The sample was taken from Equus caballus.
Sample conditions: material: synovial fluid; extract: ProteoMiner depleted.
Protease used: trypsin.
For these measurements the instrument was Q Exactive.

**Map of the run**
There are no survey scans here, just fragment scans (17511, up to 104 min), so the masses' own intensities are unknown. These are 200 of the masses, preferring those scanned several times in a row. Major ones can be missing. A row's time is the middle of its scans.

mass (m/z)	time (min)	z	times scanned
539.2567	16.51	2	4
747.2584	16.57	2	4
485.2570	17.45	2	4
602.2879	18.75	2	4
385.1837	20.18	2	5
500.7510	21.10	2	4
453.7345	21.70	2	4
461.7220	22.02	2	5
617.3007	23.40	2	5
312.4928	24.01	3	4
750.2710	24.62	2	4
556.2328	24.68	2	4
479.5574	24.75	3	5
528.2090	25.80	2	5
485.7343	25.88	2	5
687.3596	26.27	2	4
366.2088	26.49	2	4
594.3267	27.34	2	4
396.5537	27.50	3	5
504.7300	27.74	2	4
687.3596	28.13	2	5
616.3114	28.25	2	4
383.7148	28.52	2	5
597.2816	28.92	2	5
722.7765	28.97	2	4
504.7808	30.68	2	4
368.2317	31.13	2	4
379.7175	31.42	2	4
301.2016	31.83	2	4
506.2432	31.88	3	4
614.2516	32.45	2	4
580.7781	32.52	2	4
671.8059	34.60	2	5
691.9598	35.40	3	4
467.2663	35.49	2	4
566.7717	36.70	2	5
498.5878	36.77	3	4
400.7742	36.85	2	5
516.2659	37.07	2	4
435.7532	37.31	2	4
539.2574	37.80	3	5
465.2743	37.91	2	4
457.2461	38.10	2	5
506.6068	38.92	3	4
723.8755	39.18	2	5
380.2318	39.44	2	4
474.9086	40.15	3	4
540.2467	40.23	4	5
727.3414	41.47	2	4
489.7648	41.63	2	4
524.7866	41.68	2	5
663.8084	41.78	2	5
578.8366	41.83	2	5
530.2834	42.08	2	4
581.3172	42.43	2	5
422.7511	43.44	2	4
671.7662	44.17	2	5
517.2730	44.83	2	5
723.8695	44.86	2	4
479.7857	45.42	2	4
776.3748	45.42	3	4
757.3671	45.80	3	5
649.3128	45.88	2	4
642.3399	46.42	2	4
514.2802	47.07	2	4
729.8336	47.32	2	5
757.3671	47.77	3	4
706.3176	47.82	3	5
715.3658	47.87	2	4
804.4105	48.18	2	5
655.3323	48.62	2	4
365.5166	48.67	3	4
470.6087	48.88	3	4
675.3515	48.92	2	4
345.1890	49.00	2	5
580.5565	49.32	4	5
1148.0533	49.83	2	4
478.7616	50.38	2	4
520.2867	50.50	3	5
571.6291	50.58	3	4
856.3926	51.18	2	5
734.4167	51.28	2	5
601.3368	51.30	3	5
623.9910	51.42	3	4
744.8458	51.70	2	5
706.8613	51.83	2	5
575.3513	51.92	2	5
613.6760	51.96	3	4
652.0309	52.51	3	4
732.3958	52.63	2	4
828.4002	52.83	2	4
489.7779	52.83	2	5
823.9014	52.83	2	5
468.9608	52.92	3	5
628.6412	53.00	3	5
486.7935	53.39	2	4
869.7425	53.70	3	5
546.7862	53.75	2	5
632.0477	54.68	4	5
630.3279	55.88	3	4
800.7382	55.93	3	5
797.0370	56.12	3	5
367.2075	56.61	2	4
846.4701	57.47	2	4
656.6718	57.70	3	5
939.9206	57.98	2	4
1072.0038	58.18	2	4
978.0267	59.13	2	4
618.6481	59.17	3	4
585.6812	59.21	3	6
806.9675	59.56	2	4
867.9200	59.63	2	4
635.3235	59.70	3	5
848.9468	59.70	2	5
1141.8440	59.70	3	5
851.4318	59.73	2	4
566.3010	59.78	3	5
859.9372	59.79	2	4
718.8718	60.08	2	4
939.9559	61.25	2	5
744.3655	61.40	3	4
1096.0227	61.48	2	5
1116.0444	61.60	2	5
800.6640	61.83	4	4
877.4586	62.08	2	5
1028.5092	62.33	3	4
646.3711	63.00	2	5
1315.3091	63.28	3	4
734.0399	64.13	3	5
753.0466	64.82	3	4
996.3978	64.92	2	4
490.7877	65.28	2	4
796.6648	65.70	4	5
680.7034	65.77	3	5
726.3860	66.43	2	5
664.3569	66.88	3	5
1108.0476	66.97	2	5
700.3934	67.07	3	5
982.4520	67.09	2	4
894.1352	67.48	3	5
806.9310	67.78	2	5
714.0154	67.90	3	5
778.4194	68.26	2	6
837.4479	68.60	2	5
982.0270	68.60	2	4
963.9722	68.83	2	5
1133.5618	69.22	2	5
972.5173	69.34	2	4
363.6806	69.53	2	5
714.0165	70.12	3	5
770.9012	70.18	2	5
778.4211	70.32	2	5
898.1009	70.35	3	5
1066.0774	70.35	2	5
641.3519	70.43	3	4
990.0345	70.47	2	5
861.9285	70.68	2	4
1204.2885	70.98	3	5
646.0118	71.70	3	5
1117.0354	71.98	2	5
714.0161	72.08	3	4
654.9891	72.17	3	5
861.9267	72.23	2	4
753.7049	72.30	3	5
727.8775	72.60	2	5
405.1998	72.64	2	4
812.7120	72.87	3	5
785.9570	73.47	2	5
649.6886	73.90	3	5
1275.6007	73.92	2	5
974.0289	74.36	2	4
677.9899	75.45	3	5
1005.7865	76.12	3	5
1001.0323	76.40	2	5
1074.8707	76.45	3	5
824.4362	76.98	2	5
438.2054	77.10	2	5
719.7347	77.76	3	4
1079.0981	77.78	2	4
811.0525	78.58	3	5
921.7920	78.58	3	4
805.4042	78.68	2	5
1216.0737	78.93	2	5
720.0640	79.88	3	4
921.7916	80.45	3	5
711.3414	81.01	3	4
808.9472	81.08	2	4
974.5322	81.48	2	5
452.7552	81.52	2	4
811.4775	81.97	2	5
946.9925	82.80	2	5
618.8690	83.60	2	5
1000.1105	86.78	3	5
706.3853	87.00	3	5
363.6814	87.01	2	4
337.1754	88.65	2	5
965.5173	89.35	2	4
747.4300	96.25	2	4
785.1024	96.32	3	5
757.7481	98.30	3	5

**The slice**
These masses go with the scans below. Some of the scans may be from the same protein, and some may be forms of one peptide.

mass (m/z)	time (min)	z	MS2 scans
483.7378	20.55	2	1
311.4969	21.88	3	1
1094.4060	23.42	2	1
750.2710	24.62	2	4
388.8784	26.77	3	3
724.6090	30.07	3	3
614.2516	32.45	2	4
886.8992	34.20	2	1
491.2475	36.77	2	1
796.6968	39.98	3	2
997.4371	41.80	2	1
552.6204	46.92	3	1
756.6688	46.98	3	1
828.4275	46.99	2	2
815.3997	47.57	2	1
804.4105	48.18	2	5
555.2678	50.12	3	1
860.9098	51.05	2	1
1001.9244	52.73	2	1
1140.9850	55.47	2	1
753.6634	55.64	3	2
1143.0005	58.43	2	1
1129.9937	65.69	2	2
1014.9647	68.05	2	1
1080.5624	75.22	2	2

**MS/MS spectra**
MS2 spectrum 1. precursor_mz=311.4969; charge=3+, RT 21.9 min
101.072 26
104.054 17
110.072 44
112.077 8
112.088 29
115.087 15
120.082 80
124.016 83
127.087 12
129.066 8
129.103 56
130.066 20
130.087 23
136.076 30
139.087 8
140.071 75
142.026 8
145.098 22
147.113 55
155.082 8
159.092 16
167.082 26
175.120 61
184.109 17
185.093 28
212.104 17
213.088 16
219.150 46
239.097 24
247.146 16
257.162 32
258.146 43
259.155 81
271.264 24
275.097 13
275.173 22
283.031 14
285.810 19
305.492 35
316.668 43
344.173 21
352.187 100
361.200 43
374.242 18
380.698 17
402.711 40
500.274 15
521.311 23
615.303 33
Peptide: QTADRWR (near certain)
From: Heat shock protein beta-1 (HSPB1, A0A3Q2GTN6)
Fragment assignments:
175.12 → y1
361.20 → y2
259.16 → y3^2
316.67 → y4^2
352.19 → y5^2
402.71 → y6^2
344.17 → y2-NH3
500.27 → y3-NH3
615.30 → y4-NH3
212.10 → b2-H2O
213.09 → b2-NH3
101.07 → a1
305.49 → parent-H2O^3
112.09 → R-NH3 immonium
159.09 → W immonium

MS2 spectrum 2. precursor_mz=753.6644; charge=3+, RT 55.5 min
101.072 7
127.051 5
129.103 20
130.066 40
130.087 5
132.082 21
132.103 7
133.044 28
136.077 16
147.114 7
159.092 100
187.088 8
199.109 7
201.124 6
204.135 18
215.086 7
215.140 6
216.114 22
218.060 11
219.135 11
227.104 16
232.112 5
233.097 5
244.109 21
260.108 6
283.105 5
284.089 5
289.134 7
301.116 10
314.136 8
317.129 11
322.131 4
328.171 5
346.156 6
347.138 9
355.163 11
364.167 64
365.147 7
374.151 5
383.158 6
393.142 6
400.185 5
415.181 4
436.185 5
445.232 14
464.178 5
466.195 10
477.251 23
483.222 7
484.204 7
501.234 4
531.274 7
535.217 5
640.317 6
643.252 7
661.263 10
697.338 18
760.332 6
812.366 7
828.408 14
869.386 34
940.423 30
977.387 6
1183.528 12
Peptide: QGDVTC(cam)VC(cam)GVGWAGDGYIC(cam)GK (near certain)
From: Thrombospondin-4 (THBS4, F7E0P3)
Fragment assignments:
147.11 → y1
204.14 → y2
364.17 → y3
477.25 → y4
640.32 → y5
697.34 → y6
812.37 → y7
869.39 → y8
940.42 → y9
1183.53 → y11
301.12 → b3
400.19 → b4
501.23 → b5
661.26 → b6
760.33 → b7
977.39 → b9
129.10 → y1-H2O
130.09 → y1-NH3
346.16 → y3-H2O
347.14 → y3-NH3
283.11 → b3-H2O
284.09 → b3-NH3
383.16 → b4-NH3
483.22 → b5-H2O
484.20 → b5-NH3
643.25 → b6-H2O
101.07 → a1
201.12 → internal VT
216.11 → internal GW-CO
218.06 → internal C(cam)G
232.11 → internal C(cam)V-CO
244.11 → internal GW
260.11 → internal C(cam)V
317.13 → internal VC(cam)G
374.15 → internal C(cam)GVG
393.14 → internal GDGY
133.04 → C(cam) immonium
136.08 → Y immonium
159.09 → W immonium

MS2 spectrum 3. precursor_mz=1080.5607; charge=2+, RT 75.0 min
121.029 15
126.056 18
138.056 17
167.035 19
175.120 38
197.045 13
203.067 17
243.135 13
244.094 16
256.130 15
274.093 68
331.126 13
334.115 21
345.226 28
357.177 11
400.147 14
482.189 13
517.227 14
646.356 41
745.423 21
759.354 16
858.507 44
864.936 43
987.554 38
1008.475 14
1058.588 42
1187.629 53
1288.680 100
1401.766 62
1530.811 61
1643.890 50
Peptide: GADSSVLELTEAELVTAEAVR (near certain)
From: 10-formyltetrahydrofolate dehydrogenase (ALDH1L1, H9H007)
Fragment assignments:
175.12 → y1
345.23 → y3
646.36 → y6
745.42 → y7
858.51 → y8
987.55 → y9
1058.59 → y10
1187.63 → y11
1288.68 → y12
1401.77 → y13
1530.81 → y14
1643.89 → y15
244.09 → b3
331.13 → b4
517.23 → b6
759.35 → b8
400.15 → b5-H2O
203.07 → internal DS
243.14 → internal LE

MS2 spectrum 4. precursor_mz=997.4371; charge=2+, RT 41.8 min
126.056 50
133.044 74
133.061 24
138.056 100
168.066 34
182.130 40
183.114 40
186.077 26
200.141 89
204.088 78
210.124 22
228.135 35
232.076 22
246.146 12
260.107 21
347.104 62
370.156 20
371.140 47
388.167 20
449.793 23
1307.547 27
Peptide: QVC(cam)ADIDEC(cam)RNGAC(cam)VLN (very likely)
From: Thrombospondin-4 (THBS4, F7E0P3)
Fragment assignments:
133.06 → y1
246.15 → y2
1307.55 → y11
228.14 → b2
388.17 → b3
210.12 → b2-H2O
370.16 → b3-H2O
371.14 → b3-NH3
200.14 → a2
347.10 → internal C(cam)AD
133.04 → C(cam) immonium

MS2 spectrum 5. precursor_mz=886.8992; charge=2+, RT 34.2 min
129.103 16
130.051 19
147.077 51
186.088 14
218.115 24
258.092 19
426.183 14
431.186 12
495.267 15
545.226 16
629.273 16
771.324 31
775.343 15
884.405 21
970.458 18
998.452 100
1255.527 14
Peptide: NC(cam)RNPELNPC(cam)SVNAQ (near certain)
From: Thrombospondin-4 (THBS4, F7E0P3)
Fragment assignments:
147.08 → y1
218.12 → y2
775.34 → y7
431.19 → b3
545.23 → b4
771.32 → b6
884.41 → b7
998.45 → b8
1255.53 → b10
130.05 → y1-NH3
970.46 → a8
186.09 → internal NA
258.09 → internal PC(cam)
629.27 → internal PC(cam)SVNA

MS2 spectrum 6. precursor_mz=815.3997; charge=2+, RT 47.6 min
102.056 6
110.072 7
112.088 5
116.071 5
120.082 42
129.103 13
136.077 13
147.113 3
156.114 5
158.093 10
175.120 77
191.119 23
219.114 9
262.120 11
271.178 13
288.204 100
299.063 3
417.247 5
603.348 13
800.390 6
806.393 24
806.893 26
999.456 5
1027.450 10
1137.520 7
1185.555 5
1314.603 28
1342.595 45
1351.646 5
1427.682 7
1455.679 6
Peptide: AFSGLSQNAESVELR with a sodium ion in place of a proton (+21.982 Da); the site is not settled (toss-up)
From: Thrombospondin-4 (THBS4, F7E0P3), if the peptide is right
Fragment assignments:
175.12 → y1
288.20 → y2
417.25 → y3
603.35 → y5
219.11 → b2
1027.45 → b10
1342.60 → b13
1455.68 → b14
158.09 → y1-NH3
271.18 → y2-NH3
1137.52 → y10-NH3
191.12 → a2
999.46 → a10
1314.60 → a13
1427.68 → a14
806.39 → parent-H2O^2
806.89 → parent-NH3^2
102.06 → E immonium
112.09 → R-NH3 immonium
120.08 → F immonium

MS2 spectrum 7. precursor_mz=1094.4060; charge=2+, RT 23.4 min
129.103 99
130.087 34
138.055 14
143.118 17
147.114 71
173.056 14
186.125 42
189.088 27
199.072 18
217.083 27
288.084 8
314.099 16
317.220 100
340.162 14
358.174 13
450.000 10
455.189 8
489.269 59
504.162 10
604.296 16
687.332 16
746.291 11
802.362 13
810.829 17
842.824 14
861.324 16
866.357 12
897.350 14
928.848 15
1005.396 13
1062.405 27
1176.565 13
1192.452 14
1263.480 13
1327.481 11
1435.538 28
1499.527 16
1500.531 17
Peptide: DTDGDGKGDAC(cam)DDDM(ox)DGDGIK (near certain)
From: Thrombospondin-4 (THBS4, F7E0P3)
Fragment assignments:
147.11 → y1
317.22 → y3
489.27 → y5
604.30 → y6
866.36 → y8
1327.48 → y12
1499.53 → y14
842.82 → y16^2
928.85 → y18^2
217.08 → b2
504.16 → b5
746.29 → b8
861.32 → b9
129.10 → y1-H2O
130.09 → y1-NH3
687.33 → y7-CH4SO
802.36 → y8-CH4SO
1192.45 → y11-CH4SO
1263.48 → y12-CH4SO
1435.54 → y14-CH4SO
810.83 → y16-CH4SO^2
199.07 → b2-H2O
314.10 → b3-H2O
189.09 → a2
1062.41 → parent-CH4SO^2
173.06 → internal DG
186.13 → internal GK
288.08 → internal DGD
358.17 → internal GDGK
1500.53 → y14 iso1

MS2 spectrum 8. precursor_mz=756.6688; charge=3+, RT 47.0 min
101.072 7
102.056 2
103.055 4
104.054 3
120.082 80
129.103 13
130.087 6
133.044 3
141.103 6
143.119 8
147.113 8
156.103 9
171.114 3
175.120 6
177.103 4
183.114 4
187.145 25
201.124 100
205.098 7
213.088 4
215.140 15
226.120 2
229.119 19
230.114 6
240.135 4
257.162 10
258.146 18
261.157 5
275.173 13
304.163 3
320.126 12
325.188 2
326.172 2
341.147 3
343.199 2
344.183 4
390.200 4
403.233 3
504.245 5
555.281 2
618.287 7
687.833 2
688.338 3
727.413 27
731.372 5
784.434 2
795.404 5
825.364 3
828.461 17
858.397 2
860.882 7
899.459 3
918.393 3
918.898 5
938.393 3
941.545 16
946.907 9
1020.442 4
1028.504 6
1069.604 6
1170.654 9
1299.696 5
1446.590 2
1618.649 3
Peptide: DIFGDAC(cam)DNC(cam)RNVLNNDQK (near certain)
From: Thrombospondin-4 (THBS4, F7E0P3)
Fragment assignments:
147.11 → y1
275.17 → y2
390.20 → y3
504.25 → y4
618.29 → y5
731.37 → y6
687.83 → y11^2
825.36 → y13^2
860.88 → y14^2
918.39 → y15^2
946.91 → y16^2
1020.44 → y17^2
229.12 → b2
129.10 → y1-H2O
130.09 → y1-NH3
257.16 → y2-H2O
258.15 → y2-NH3
938.39 → y16-NH3^2
201.12 → a2
177.10 → internal FG-CO
205.10 → internal FG
320.13 → internal FGD
101.07 → Q immonium
120.08 → F immonium
133.04 → C(cam) immonium
688.34 → y11^2 iso1
918.90 → y15^2 iso1

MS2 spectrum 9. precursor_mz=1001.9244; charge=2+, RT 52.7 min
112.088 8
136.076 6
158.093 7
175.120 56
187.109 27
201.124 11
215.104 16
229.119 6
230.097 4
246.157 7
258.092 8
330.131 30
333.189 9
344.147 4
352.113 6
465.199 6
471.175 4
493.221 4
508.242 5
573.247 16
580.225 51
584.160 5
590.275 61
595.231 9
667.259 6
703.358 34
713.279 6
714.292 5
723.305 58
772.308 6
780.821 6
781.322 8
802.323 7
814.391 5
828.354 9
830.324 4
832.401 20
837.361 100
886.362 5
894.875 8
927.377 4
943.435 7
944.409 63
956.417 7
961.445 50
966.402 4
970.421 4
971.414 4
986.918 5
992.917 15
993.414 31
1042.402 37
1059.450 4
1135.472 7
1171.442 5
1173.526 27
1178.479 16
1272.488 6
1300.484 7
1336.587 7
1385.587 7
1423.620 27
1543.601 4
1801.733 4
Peptide: DVDIDSYPDEELPC(cam)SAR plus a sodium ion in place of a proton (+21.982 Da), site not determined (very likely)
From: Thrombospondin-4 (THBS4, F7E0P3)
Fragment assignments:
175.12 → y1
246.16 → y2
333.19 → y3
493.22 → y4
590.28 → y5
703.36 → y6
832.40 → y7
961.45 → y8
1173.53 → y10
1336.59 → y11
1423.62 → y12
894.88 → y15^2
944.41 → y16^2
215.10 → b2
352.11 → b3
465.20 → b4
580.23 → b5
667.26 → b6
830.32 → b7
927.38 → b8
1042.40 → b9
1171.44 → b10
1300.48 → b11
158.09 → y1-NH3
573.25 → y5-NH3
814.39 → y7-H2O
943.44 → y8-H2O
1059.45 → y9-NH3
886.36 → y15-NH3^2
187.11 → a2
802.32 → a7
1272.49 → a11
992.92 → parent-H2O^2
993.41 → parent-NH3^2
201.12 → internal ID-CO
229.12 → internal ID
230.10 → internal PC(cam)-CO
258.09 → internal PC(cam)
471.18 → internal PDEE
112.09 → R-NH3 immonium
136.08 → Y immonium

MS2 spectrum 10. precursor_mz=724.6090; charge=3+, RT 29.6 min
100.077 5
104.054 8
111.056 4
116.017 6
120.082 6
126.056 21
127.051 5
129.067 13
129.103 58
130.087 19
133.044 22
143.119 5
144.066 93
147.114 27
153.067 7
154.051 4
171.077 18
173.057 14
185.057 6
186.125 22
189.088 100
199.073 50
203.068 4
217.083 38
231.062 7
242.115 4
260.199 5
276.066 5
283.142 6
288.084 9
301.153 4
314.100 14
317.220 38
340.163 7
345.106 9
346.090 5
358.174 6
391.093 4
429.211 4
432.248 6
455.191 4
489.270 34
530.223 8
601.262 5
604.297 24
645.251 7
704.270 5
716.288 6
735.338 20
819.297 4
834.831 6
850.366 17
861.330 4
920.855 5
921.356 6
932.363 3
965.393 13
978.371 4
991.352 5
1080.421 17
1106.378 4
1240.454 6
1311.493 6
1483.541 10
Compared with scan 7, this peptide measures about 15.99 Da lighter. Recurring here: scan 7's b2, b9, y1, y3, y5 and y6. Moved by the same mass, divided by the ion's charge: scan 7's y8 to 850.37, y12 to 1311.49, y14 to 1483.54, y16^2 to 834.83, y18^2 to 920.86.
Peptide: DTDGDGKGDAC(cam)DDDMDGDGIK (near certain)
From: Thrombospondin-4 (THBS4, F7E0P3)
Fragment assignments:
147.11 → y1
260.20 → y2
317.22 → y3
432.25 → y4
489.27 → y5
604.30 → y6
735.34 → y7
850.37 → y8
965.39 → y9
1080.42 → y10
1240.45 → y11
1311.49 → y12
1483.54 → y14
834.83 → y16^2
920.86 → y18^2
978.37 → y19^2
217.08 → b2
861.33 → b9
932.36 → b10
129.10 → y1-H2O
130.09 → y1-NH3
199.07 → b2-H2O
314.10 → b3-H2O
189.09 → a2
173.06 → internal DG
186.13 → internal GK
203.07 → internal DD-CO
231.06 → internal DD
276.07 → internal C(cam)D
288.08 → internal DGD
301.15 → internal DGK
345.11 → internal DGDG
346.09 → internal DDD
358.17 → internal GDGK
391.09 → internal C(cam)DD
104.05 → M immonium
133.04 → C(cam) immonium
921.36 → y18^2 iso1

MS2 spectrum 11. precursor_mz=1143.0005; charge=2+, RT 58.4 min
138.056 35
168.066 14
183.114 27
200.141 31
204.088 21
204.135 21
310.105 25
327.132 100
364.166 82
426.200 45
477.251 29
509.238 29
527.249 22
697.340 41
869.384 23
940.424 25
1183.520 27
Compared with scan 2, the neutral mass is about 26.02 Da heavier. Recurring here: scan 2's y2, y3, y4, y6, y8, y9 and y11. Moved by the same mass: that scan's b3 to 327.13, b4 to 426.20, b5 to 527.25.
Peptide: (+26)-QGDVTC(cam)VC(cam)GVGWAGDGYIC(cam)GK (very likely)
From: Thrombospondin-4 (THBS4, F7E0P3)
Fragment assignments:
204.14 → y2
364.17 → y3
477.25 → y4
697.34 → y6
869.38 → y8
940.42 → y9
1183.52 → y11
327.13 → b3
426.20 → b4
527.25 → b5
310.11 → b3-NH3
509.24 → b5-H2O

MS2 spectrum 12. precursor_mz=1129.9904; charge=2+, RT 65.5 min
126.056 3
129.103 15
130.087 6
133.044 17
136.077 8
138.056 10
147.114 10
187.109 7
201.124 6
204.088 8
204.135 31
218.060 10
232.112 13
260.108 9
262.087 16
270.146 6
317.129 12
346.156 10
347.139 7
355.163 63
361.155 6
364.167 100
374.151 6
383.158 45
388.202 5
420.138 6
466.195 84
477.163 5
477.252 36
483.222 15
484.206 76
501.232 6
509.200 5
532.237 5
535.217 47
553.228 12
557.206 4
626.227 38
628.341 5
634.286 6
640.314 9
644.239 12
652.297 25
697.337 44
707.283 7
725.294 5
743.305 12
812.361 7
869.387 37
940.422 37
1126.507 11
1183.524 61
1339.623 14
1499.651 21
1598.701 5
The same neutral mass as scan 2, in a different charge state, but 10 min later. The peaks in common include that scan's y3, y4, y5, y6, y7, y8, y9 and y11.
Peptide: QGDVTC(cam)VC(cam)GVGWAGDGYIC(cam)GK (near certain)
From: Thrombospondin-4 (THBS4, F7E0P3)
Fragment assignments:
147.11 → y1
204.14 → y2
364.17 → y3
477.25 → y4
640.31 → y5
697.34 → y6
812.36 → y7
869.39 → y8
940.42 → y9
1126.51 → y10
1183.52 → y11
1339.62 → y13
1499.65 → y14
501.23 → b5
129.10 → y1-H2O
130.09 → y1-NH3
187.11 → y2-NH3
346.16 → y3-H2O
347.14 → y3-NH3
383.16 → b4-NH3
483.22 → b5-H2O
484.21 → b5-NH3
644.24 → b6-NH3
743.31 → b7-NH3
201.12 → internal VT
218.06 → internal C(cam)G
232.11 → internal C(cam)V-CO
260.11 → internal C(cam)V
262.09 → internal TC(cam)
317.13 → internal VC(cam)G
361.16 → internal VTC(cam)
374.15 → internal C(cam)GVG
420.14 → internal C(cam)VC(cam)
477.16 → internal C(cam)VC(cam)G
133.04 → C(cam) immonium
136.08 → Y immonium

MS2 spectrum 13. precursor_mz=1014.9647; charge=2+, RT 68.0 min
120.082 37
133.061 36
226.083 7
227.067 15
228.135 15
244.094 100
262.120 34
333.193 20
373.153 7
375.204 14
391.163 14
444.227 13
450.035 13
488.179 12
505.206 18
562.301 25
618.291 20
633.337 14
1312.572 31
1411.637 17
Peptide: DQFNLVC(cam)FNEEATQWK (near certain)
From: Inter-alpha-trypsin inhibitor heavy chain 4 (ITIH4, A0A3Q2H3F6)
Fragment assignments:
333.19 → y2
562.30 → y4
633.34 → y5
1312.57 → y10
1411.64 → y11
244.09 → b2
391.16 → b3
505.21 → b4
618.29 → b5
444.23 → y3-NH3
226.08 → b2-H2O
227.07 → b2-NH3
373.15 → b3-H2O
488.18 → b4-NH3
228.14 → internal NL
262.12 → internal FN
375.20 → internal FNL
120.08 → F immonium

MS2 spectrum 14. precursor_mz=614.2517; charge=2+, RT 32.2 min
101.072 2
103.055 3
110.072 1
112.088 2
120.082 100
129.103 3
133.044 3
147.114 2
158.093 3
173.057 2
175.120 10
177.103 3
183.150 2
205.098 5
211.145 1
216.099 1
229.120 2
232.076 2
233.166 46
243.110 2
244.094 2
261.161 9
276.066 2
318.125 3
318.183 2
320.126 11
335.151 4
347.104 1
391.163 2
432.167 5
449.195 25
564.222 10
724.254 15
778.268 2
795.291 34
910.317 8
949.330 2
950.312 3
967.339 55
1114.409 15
Peptide: IFGDAC(cam)DNC(cam)R (near certain)
From: Thrombospondin-4 (THBS4, F7E0P3)
Fragment assignments:
175.12 → y1
335.15 → y2
449.20 → y3
564.22 → y4
724.25 → y5
795.29 → y6
910.32 → y7
967.34 → y8
1114.41 → y9
261.16 → b2
318.18 → b3
158.09 → y1-NH3
318.13 → y2-NH3
432.17 → y3-NH3
778.27 → y6-NH3
949.33 → y8-H2O
950.31 → y8-NH3
233.17 → a2
173.06 → internal GD
177.10 → internal FG-CO
205.10 → internal FG
232.08 → internal AC(cam)
244.09 → internal GDA
276.07 → internal C(cam)D
320.13 → internal FGD
347.10 → internal DAC(cam)
391.16 → internal FGDA
112.09 → R-NH3 immonium
120.08 → F immonium
133.04 → C(cam) immonium

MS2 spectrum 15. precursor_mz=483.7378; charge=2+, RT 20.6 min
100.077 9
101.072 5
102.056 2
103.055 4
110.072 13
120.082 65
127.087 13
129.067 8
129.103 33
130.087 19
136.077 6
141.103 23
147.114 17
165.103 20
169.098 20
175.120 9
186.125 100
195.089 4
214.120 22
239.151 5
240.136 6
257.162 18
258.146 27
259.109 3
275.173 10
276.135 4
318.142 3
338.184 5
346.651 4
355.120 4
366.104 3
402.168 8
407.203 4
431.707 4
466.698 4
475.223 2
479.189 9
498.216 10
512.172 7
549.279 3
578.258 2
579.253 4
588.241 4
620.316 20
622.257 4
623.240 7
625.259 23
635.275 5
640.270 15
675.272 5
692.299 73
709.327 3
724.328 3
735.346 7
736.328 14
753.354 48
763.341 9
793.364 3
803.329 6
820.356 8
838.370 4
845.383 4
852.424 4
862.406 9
Peptide: NVLNNDQK + a sodium ion in place of a proton (+21.982 Da) (site open) (very likely)
From: Thrombospondin-4 (THBS4, F7E0P3)
Fragment assignments:
147.11 → y1
275.17 → y2
640.27 → y5
753.35 → y6
852.42 → y7
214.12 → b2
692.30 → b6
820.36 → b7
129.10 → y1-H2O
130.09 → y1-NH3
257.16 → y2-H2O
258.15 → y2-NH3
622.26 → y5-H2O
623.24 → y5-NH3
735.35 → y6-H2O
736.33 → y6-NH3
675.27 → b6-NH3
803.33 → b7-NH3
186.13 → a2
475.22 → parent-NH3^2
366.10 → internal NND(na)
479.19 → internal LNND(na)
101.07 → Q immonium

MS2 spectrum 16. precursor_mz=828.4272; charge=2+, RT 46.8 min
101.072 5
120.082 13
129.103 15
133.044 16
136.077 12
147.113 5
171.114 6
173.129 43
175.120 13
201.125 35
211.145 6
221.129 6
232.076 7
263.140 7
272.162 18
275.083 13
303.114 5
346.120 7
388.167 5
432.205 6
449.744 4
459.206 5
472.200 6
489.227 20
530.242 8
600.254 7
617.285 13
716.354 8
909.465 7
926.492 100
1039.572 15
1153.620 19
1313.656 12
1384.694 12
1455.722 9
Peptide: TVAAC(cam)NLPIVQGPC(cam)R (near certain)
From: Protein AMBP (AMBP, A0A5F5PEG5)
Fragment assignments:
175.12 → y1
432.21 → y3
489.23 → y4
617.29 → y5
716.35 → y6
926.49 → y8
1153.62 → y10
1313.66 → y11
1384.69 → y12
1455.72 → y13
201.13 → b2
272.16 → b3
1039.57 → b10
472.20 → y4-NH3
909.47 → y8-NH3
173.13 → a2
171.11 → internal VA
211.15 → internal LP
232.08 → internal AC(cam)
275.08 → internal C(cam)N
303.11 → internal AAC(cam)
346.12 → internal AC(cam)N
388.17 → internal C(cam)NL
459.21 → internal AC(cam)NL
101.07 → Q immonium
133.04 → C(cam) immonium

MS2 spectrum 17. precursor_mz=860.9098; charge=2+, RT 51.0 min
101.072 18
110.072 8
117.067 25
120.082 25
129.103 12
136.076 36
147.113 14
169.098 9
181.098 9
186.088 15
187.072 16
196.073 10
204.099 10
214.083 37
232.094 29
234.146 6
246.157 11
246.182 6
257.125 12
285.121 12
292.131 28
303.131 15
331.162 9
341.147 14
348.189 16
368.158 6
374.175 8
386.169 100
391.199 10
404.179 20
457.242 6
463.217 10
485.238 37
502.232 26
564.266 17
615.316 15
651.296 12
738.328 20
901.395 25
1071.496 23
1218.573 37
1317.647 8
Peptide: (cam)-SSATVFGLYSSTDNSK (likely)
From: Thrombospondin-4 (THBS4, F7E0P3), if the peptide is right
Fragment assignments:
147.11 → y1
234.15 → y2
348.19 → y3
463.22 → y4
564.27 → y5
651.30 → y6
738.33 → y7
901.40 → y8
1071.50 → y10
1218.57 → y11
1317.65 → y12
232.09 → b2
303.13 → b3
404.18 → b4
129.10 → y1-H2O
331.16 → y3-NH3
214.08 → b2-H2O
285.12 → b3-H2O
386.17 → b4-H2O
485.24 → b5-H2O
117.07 → a1
204.10 → a2
120.08 → F immonium
136.08 → Y immonium

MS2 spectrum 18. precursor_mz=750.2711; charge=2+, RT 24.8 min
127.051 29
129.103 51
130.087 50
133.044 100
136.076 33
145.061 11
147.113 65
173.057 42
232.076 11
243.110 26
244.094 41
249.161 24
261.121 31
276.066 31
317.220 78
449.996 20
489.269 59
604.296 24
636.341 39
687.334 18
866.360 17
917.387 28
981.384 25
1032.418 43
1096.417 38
Relative to scan 7, this peptide measures about 688.27 Da lighter. The peaks in common include scan 7's y1, y3, y5, y6 and y8. Shifted by that mass: scan 7's b9 to 173.06 (b2 here).
Peptide: GDAC(cam)DDDM(ox)DGDGIK (near certain)
From: Thrombospondin-4 (THBS4, F7E0P3)
Fragment assignments:
147.11 → y1
317.22 → y3
489.27 → y5
604.30 → y6
866.36 → y8
981.38 → y9
1096.42 → y10
173.06 → b2
244.09 → b3
129.10 → y1-H2O
130.09 → y1-NH3
687.33 → y7-CH4SO
917.39 → y9-CH4SO
1032.42 → y10-CH4SO
145.06 → a2
232.08 → internal AC(cam)
276.07 → internal C(cam)D
133.04 → C(cam) immonium

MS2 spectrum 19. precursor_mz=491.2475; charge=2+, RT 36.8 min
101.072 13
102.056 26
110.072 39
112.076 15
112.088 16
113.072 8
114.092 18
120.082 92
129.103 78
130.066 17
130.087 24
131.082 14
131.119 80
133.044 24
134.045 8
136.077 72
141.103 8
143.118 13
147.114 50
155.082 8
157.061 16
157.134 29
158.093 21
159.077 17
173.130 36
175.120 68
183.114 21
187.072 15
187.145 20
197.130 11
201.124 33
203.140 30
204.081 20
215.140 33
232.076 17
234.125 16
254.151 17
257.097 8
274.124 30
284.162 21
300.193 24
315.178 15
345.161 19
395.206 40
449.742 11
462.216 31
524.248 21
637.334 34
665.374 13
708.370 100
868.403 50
Peptide: IC(cam)ALEGYR (near certain)
From: Asparagine--tRNA ligase, cytoplasmic (NARS1, A0A3Q2GV25)
Fragment assignments:
175.12 → y1
395.21 → y3
524.25 → y4
637.33 → y5
708.37 → y6
868.40 → y7
274.12 → b2
345.16 → b3
158.09 → y1-NH3
102.06 → E immonium
112.09 → R-NH3 immonium
133.04 → C(cam) immonium
136.08 → Y immonium

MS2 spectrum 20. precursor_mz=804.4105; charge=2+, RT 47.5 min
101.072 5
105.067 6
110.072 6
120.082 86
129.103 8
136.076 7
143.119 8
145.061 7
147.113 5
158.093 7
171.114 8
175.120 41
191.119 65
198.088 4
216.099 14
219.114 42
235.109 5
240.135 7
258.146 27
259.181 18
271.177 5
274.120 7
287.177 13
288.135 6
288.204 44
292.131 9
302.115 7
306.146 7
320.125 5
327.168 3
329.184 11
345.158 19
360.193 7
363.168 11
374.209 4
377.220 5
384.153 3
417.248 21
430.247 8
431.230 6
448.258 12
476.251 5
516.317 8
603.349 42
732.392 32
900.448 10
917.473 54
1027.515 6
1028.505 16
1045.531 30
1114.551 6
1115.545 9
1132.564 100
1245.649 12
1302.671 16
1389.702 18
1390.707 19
Peptide: AFSGLSQNAESVELR (near certain)
From: Thrombospondin-4 (THBS4, F7E0P3)
Fragment assignments:
175.12 → y1
288.20 → y2
417.25 → y3
516.32 → y4
603.35 → y5
732.39 → y6
917.47 → y8
1045.53 → y9
1132.56 → y10
1245.65 → y11
1302.67 → y12
1389.70 → y13
219.11 → b2
306.15 → b3
363.17 → b4
476.25 → b5
158.09 → y1-NH3
271.18 → y2-NH3
900.45 → y8-NH3
1027.52 → y9-H2O
1028.51 → y9-NH3
1114.55 → y10-H2O
1115.55 → y10-NH3
288.14 → b3-H2O
345.16 → b4-H2O
191.12 → a2
448.26 → a5
143.12 → internal GL-CO
145.06 → internal SG
171.11 → internal GL
198.09 → internal SQ-H2O
216.10 → internal SQ
235.11 → internal FS
240.14 → internal SGL-H2O
258.15 → internal SGL
274.12 → internal FSG-H2O
292.13 → internal FSG
329.18 → internal LSQ
101.07 → Q immonium
120.08 → F immonium
1390.71 → y13 iso1

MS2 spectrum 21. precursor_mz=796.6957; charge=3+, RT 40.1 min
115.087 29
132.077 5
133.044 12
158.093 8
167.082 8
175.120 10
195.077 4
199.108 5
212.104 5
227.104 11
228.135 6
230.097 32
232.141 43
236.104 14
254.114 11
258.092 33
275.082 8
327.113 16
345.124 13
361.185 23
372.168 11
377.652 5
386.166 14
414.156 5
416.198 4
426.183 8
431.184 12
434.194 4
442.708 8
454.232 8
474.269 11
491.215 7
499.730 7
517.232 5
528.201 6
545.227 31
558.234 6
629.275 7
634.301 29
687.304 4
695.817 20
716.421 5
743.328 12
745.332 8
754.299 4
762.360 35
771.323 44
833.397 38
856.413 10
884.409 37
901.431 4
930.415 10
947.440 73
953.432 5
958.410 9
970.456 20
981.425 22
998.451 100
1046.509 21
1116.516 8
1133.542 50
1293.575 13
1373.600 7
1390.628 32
Relative to scan 5, this peptide measures about 615.28 Da heavier. Recurring here: scan 5's b3, b4, b6, b7 and b8. Shifted by that mass: that scan's y1 to 762.36 (y6 here), y2 to 833.40 (y7 here), y7 to 1390.63 (y12 here).
Peptide: NC(cam)RNPELNPC(cam)SVNAQC(cam)IEGR (near certain)
From: Thrombospondin-4 (THBS4, F7E0P3)
Fragment assignments:
175.12 → y1
232.14 → y2
361.19 → y3
474.27 → y4
634.30 → y5
762.36 → y6
833.40 → y7
947.44 → y8
1046.51 → y9
1133.54 → y10
1293.58 → y11
1390.63 → y12
695.82 → y12^2
275.08 → b2
431.18 → b3
545.23 → b4
771.32 → b6
386.17 → b6^2
884.41 → b7
442.71 → b7^2
998.45 → b8
499.73 → b8^2
158.09 → y1-NH3
745.33 → y6-NH3
930.42 → y8-NH3
1116.52 → y10-NH3
1373.60 → y12-NH3
687.30 → y12-NH3^2
414.16 → b3-NH3
528.20 → b4-NH3
754.30 → b6-NH3
377.65 → b6-NH3^2
434.19 → b7-NH3^2
981.43 → b8-NH3
491.22 → b8-NH3^2
517.23 → a4
743.33 → a6
856.41 → a7
970.46 → a8
199.11 → internal PE-CO
212.10 → internal NP
227.10 → internal PE
228.14 → internal LN
230.10 → internal PC(cam)-CO
258.09 → internal PC(cam)
327.11 → internal PC(cam)S-H2O
345.12 → internal PC(cam)S
454.23 → internal NPEL
558.23 → internal PC(cam)SVN
629.28 → internal PC(cam)SVNA
133.04 → C(cam) immonium

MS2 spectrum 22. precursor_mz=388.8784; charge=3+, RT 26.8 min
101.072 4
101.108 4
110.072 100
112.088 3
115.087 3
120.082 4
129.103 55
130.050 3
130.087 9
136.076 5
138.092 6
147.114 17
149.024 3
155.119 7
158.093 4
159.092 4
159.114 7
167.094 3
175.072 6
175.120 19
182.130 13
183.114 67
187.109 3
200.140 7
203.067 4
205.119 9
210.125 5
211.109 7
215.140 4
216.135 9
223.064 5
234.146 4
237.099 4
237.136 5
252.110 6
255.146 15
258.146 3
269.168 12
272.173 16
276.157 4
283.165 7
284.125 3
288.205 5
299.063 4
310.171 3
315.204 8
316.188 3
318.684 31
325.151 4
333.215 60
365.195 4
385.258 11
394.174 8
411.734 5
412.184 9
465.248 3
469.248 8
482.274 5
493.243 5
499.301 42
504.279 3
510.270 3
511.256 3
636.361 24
Peptide: QVDSVHNLPR (near certain)
From: Thrombospondin-4 (THBS4, F7E0P3)
Fragment assignments:
175.12 → y1
272.17 → y2
385.26 → y3
499.30 → y4
636.36 → y5
318.68 → y5^2
411.73 → y7^2
469.25 → y8^2
158.09 → y1-NH3
255.15 → y2-NH3
482.27 → y4-NH3
310.17 → y5-NH3^2
510.27 → y9-NH3^2
210.13 → b2-H2O
211.11 → b2-NH3
325.15 → b3-H2O
412.18 → b4-H2O
511.26 → b5-H2O
101.07 → a1
200.14 → a2
159.11 → internal SV-CO
175.07 → internal DS-CO
187.11 → internal SV
203.07 → internal DS
237.14 → internal VH
252.11 → internal HN
365.20 → internal HNL
110.07 → H immonium
112.09 → R-NH3 immonium

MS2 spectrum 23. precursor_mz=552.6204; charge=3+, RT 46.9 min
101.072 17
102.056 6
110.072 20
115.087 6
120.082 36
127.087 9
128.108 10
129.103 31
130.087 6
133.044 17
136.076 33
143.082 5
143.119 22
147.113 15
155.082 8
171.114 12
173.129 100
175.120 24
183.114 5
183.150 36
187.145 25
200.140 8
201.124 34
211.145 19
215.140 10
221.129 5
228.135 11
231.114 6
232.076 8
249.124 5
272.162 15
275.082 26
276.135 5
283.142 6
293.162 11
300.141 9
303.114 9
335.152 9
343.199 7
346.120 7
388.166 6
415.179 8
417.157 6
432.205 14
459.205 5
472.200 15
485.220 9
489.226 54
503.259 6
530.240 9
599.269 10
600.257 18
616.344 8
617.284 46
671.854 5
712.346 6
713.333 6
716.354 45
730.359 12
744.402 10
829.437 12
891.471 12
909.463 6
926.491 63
The same neutral mass as scan 16, at another charge and at about the same time. Recurring here: that scan's b2, b3, y1, y3, y4, y5, y6 and y8.
Peptide: TVAAC(cam)NLPIVQGPC(cam)R (near certain)
From: Protein AMBP (AMBP, A0A5F5PEG5)
Fragment assignments:
175.12 → y1
335.15 → y2
432.21 → y3
489.23 → y4
617.28 → y5
716.35 → y6
829.44 → y7
926.49 → y8
201.12 → b2
272.16 → b3
343.20 → b4
730.36 → b7
415.18 → y3-NH3
472.20 → y4-NH3
600.26 → y5-NH3
909.46 → y8-NH3
183.11 → b2-H2O
485.22 → b5-H2O
599.27 → b6-H2O
712.35 → b7-H2O
713.33 → b7-NH3
173.13 → a2
115.09 → internal AA-CO
127.09 → internal GP-CO
143.08 → internal AA
143.12 → internal VA-CO
155.08 → internal GP
171.11 → internal VA
183.15 → internal LP-CO
200.14 → internal NL-CO
211.15 → internal LP
228.14 → internal NL
232.08 → internal AC(cam)
275.08 → internal C(cam)N
283.14 → internal QGP
303.11 → internal AAC(cam)
346.12 → internal AC(cam)N
388.17 → internal C(cam)NL
417.16 → internal AAC(cam)N
459.21 → internal AC(cam)NL
101.07 → Q immonium
133.04 → C(cam) immonium
Looks chimeric with: TLFQIQAER, 2+, precursor 553.31. Ions: b2 215.14, y4 503.26, y5 616.34, y6 744.40, y7 891.47

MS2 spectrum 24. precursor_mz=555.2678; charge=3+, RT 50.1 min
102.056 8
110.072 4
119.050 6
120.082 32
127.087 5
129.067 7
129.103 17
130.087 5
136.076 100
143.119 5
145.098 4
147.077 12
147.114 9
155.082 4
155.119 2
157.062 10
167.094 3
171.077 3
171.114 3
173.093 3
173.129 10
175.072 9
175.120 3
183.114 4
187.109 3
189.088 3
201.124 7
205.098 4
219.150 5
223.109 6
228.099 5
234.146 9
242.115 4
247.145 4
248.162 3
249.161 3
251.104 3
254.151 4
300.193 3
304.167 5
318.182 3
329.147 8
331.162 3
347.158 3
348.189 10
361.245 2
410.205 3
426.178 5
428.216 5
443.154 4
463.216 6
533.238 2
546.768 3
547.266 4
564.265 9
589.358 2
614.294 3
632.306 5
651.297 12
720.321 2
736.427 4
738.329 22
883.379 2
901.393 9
Peptide: SSATVFGLYSSTDNSK (near certain)
From: Thrombospondin-4 (THBS4, F7E0P3)
Fragment assignments:
147.11 → y1
234.15 → y2
348.19 → y3
463.22 → y4
564.27 → y5
651.30 → y6
738.33 → y7
901.39 → y8
175.07 → b2
347.16 → b4
129.10 → y1-H2O
130.09 → y1-NH3
331.16 → y3-NH3
223.11 → y4-H2O^2
720.32 → y7-H2O
883.38 → y8-H2O
157.06 → b2-H2O
228.10 → b3-H2O
329.15 → b4-H2O
428.22 → b5-H2O
632.31 → b7-H2O
147.08 → a2
143.12 → internal GL-CO
145.10 → internal AT-CO
155.08 → internal AT-H2O
171.08 → internal ST-H2O
171.11 → internal GL
173.09 → internal AT
173.13 → internal TV-CO
183.11 → internal TV-H2O
189.09 → internal ST
201.12 → internal TV
205.10 → internal FG
219.15 → internal VF-CO
247.15 → internal VF
251.10 → internal YS
304.17 → internal VFG
318.18 → internal FGL
120.08 → F immonium
136.08 → Y immonium

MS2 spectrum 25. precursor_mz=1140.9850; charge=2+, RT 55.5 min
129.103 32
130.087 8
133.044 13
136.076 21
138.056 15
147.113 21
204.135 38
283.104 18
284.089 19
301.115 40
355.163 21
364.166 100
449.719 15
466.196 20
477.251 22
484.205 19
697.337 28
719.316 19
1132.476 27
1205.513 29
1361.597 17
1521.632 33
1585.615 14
Peptide: QGDVTC(cam)VC(cam)GVGWAGDGYIC(cam)GK plus a sodium ion in place of a proton (+21.982 Da), site not determined (toss-up)
From: Thrombospondin-4 (THBS4, F7E0P3), if the peptide is right
Fragment assignments:
147.11 → y1
204.14 → y2
364.17 → y3
477.25 → y4
697.34 → y6
1205.51 → y11
1361.60 → y13
1521.63 → y14
301.12 → b3
129.10 → y1-H2O
130.09 → y1-NH3
283.10 → b3-H2O
284.09 → b3-NH3
484.21 → b5-NH3
1132.48 → parent-NH3^2
133.04 → C(cam) immonium
136.08 → Y immonium

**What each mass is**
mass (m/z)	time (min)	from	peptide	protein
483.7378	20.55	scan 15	NVLNNDQK with a sodium ion in place of a proton (+21.982 Da); the site is not settled	THBS4
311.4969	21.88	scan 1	QTADRWR	HSPB1
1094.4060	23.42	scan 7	DTDGDGKGDAC(cam)DDDM(ox)DGDGIK	THBS4
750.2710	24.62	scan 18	GDAC(cam)DDDM(ox)DGDGIK	THBS4
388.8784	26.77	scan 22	QVDSVHNLPR	THBS4
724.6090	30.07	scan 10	DTDGDGKGDAC(cam)DDDMDGDGIK	THBS4
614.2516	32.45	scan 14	IFGDAC(cam)DNC(cam)R	THBS4
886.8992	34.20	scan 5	NC(cam)RNPELNPC(cam)SVNAQ	THBS4
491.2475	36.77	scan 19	IC(cam)ALEGYR	NARS1
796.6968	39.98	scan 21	NC(cam)RNPELNPC(cam)SVNAQC(cam)IEGR	THBS4
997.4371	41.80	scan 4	QVC(cam)ADIDEC(cam)RNGAC(cam)VLN	THBS4
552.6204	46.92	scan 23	TVAAC(cam)NLPIVQGPC(cam)R	AMBP
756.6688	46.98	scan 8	DIFGDAC(cam)DNC(cam)RNVLNNDQK	THBS4
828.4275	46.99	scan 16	TVAAC(cam)NLPIVQGPC(cam)R	AMBP
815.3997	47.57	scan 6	AFSGLSQNAESVELR with a sodium ion in place of a proton (+21.982 Da); the site is not settled (only a guess)	THBS4, if the peptide is right
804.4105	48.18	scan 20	AFSGLSQNAESVELR	THBS4
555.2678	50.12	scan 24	SSATVFGLYSSTDNSK	THBS4
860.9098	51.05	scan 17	(cam)-SSATVFGLYSSTDNSK (uncertain)	THBS4, if the peptide is right
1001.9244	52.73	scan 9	DVDIDSYPDEELPC(cam)SAR with a sodium ion in place of a proton (+21.982 Da) (unlocalised)	THBS4
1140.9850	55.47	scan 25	QGDVTC(cam)VC(cam)GVGWAGDGYIC(cam)GK plus a sodium ion in place of a proton (+21.982 Da), site not determined (only a guess)	THBS4, if the peptide is right
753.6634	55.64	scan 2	QGDVTC(cam)VC(cam)GVGWAGDGYIC(cam)GK	THBS4
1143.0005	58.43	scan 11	(+26)-QGDVTC(cam)VC(cam)GVGWAGDGYIC(cam)GK	THBS4
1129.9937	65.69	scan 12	QGDVTC(cam)VC(cam)GVGWAGDGYIC(cam)GK	THBS4
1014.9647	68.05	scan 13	DQFNLVC(cam)FNEEATQWK	ITIH4
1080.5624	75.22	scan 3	GADSSVLELTEAELVTAEAVR	ALDH1L1

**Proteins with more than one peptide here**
- Scans 2, 4, 5, 7, 8, 9, 10, 11, 12, 14, 15, 18, 20, 21, 22 and 24: 13 peptides of Thrombospondin-4 (THBS4, F7E0P3). These scans cover residues 70-85, 149-173, 375-391, 423-480 and 537-576 of its 961 residues. Scans 6, 17 and 25 may belong here too.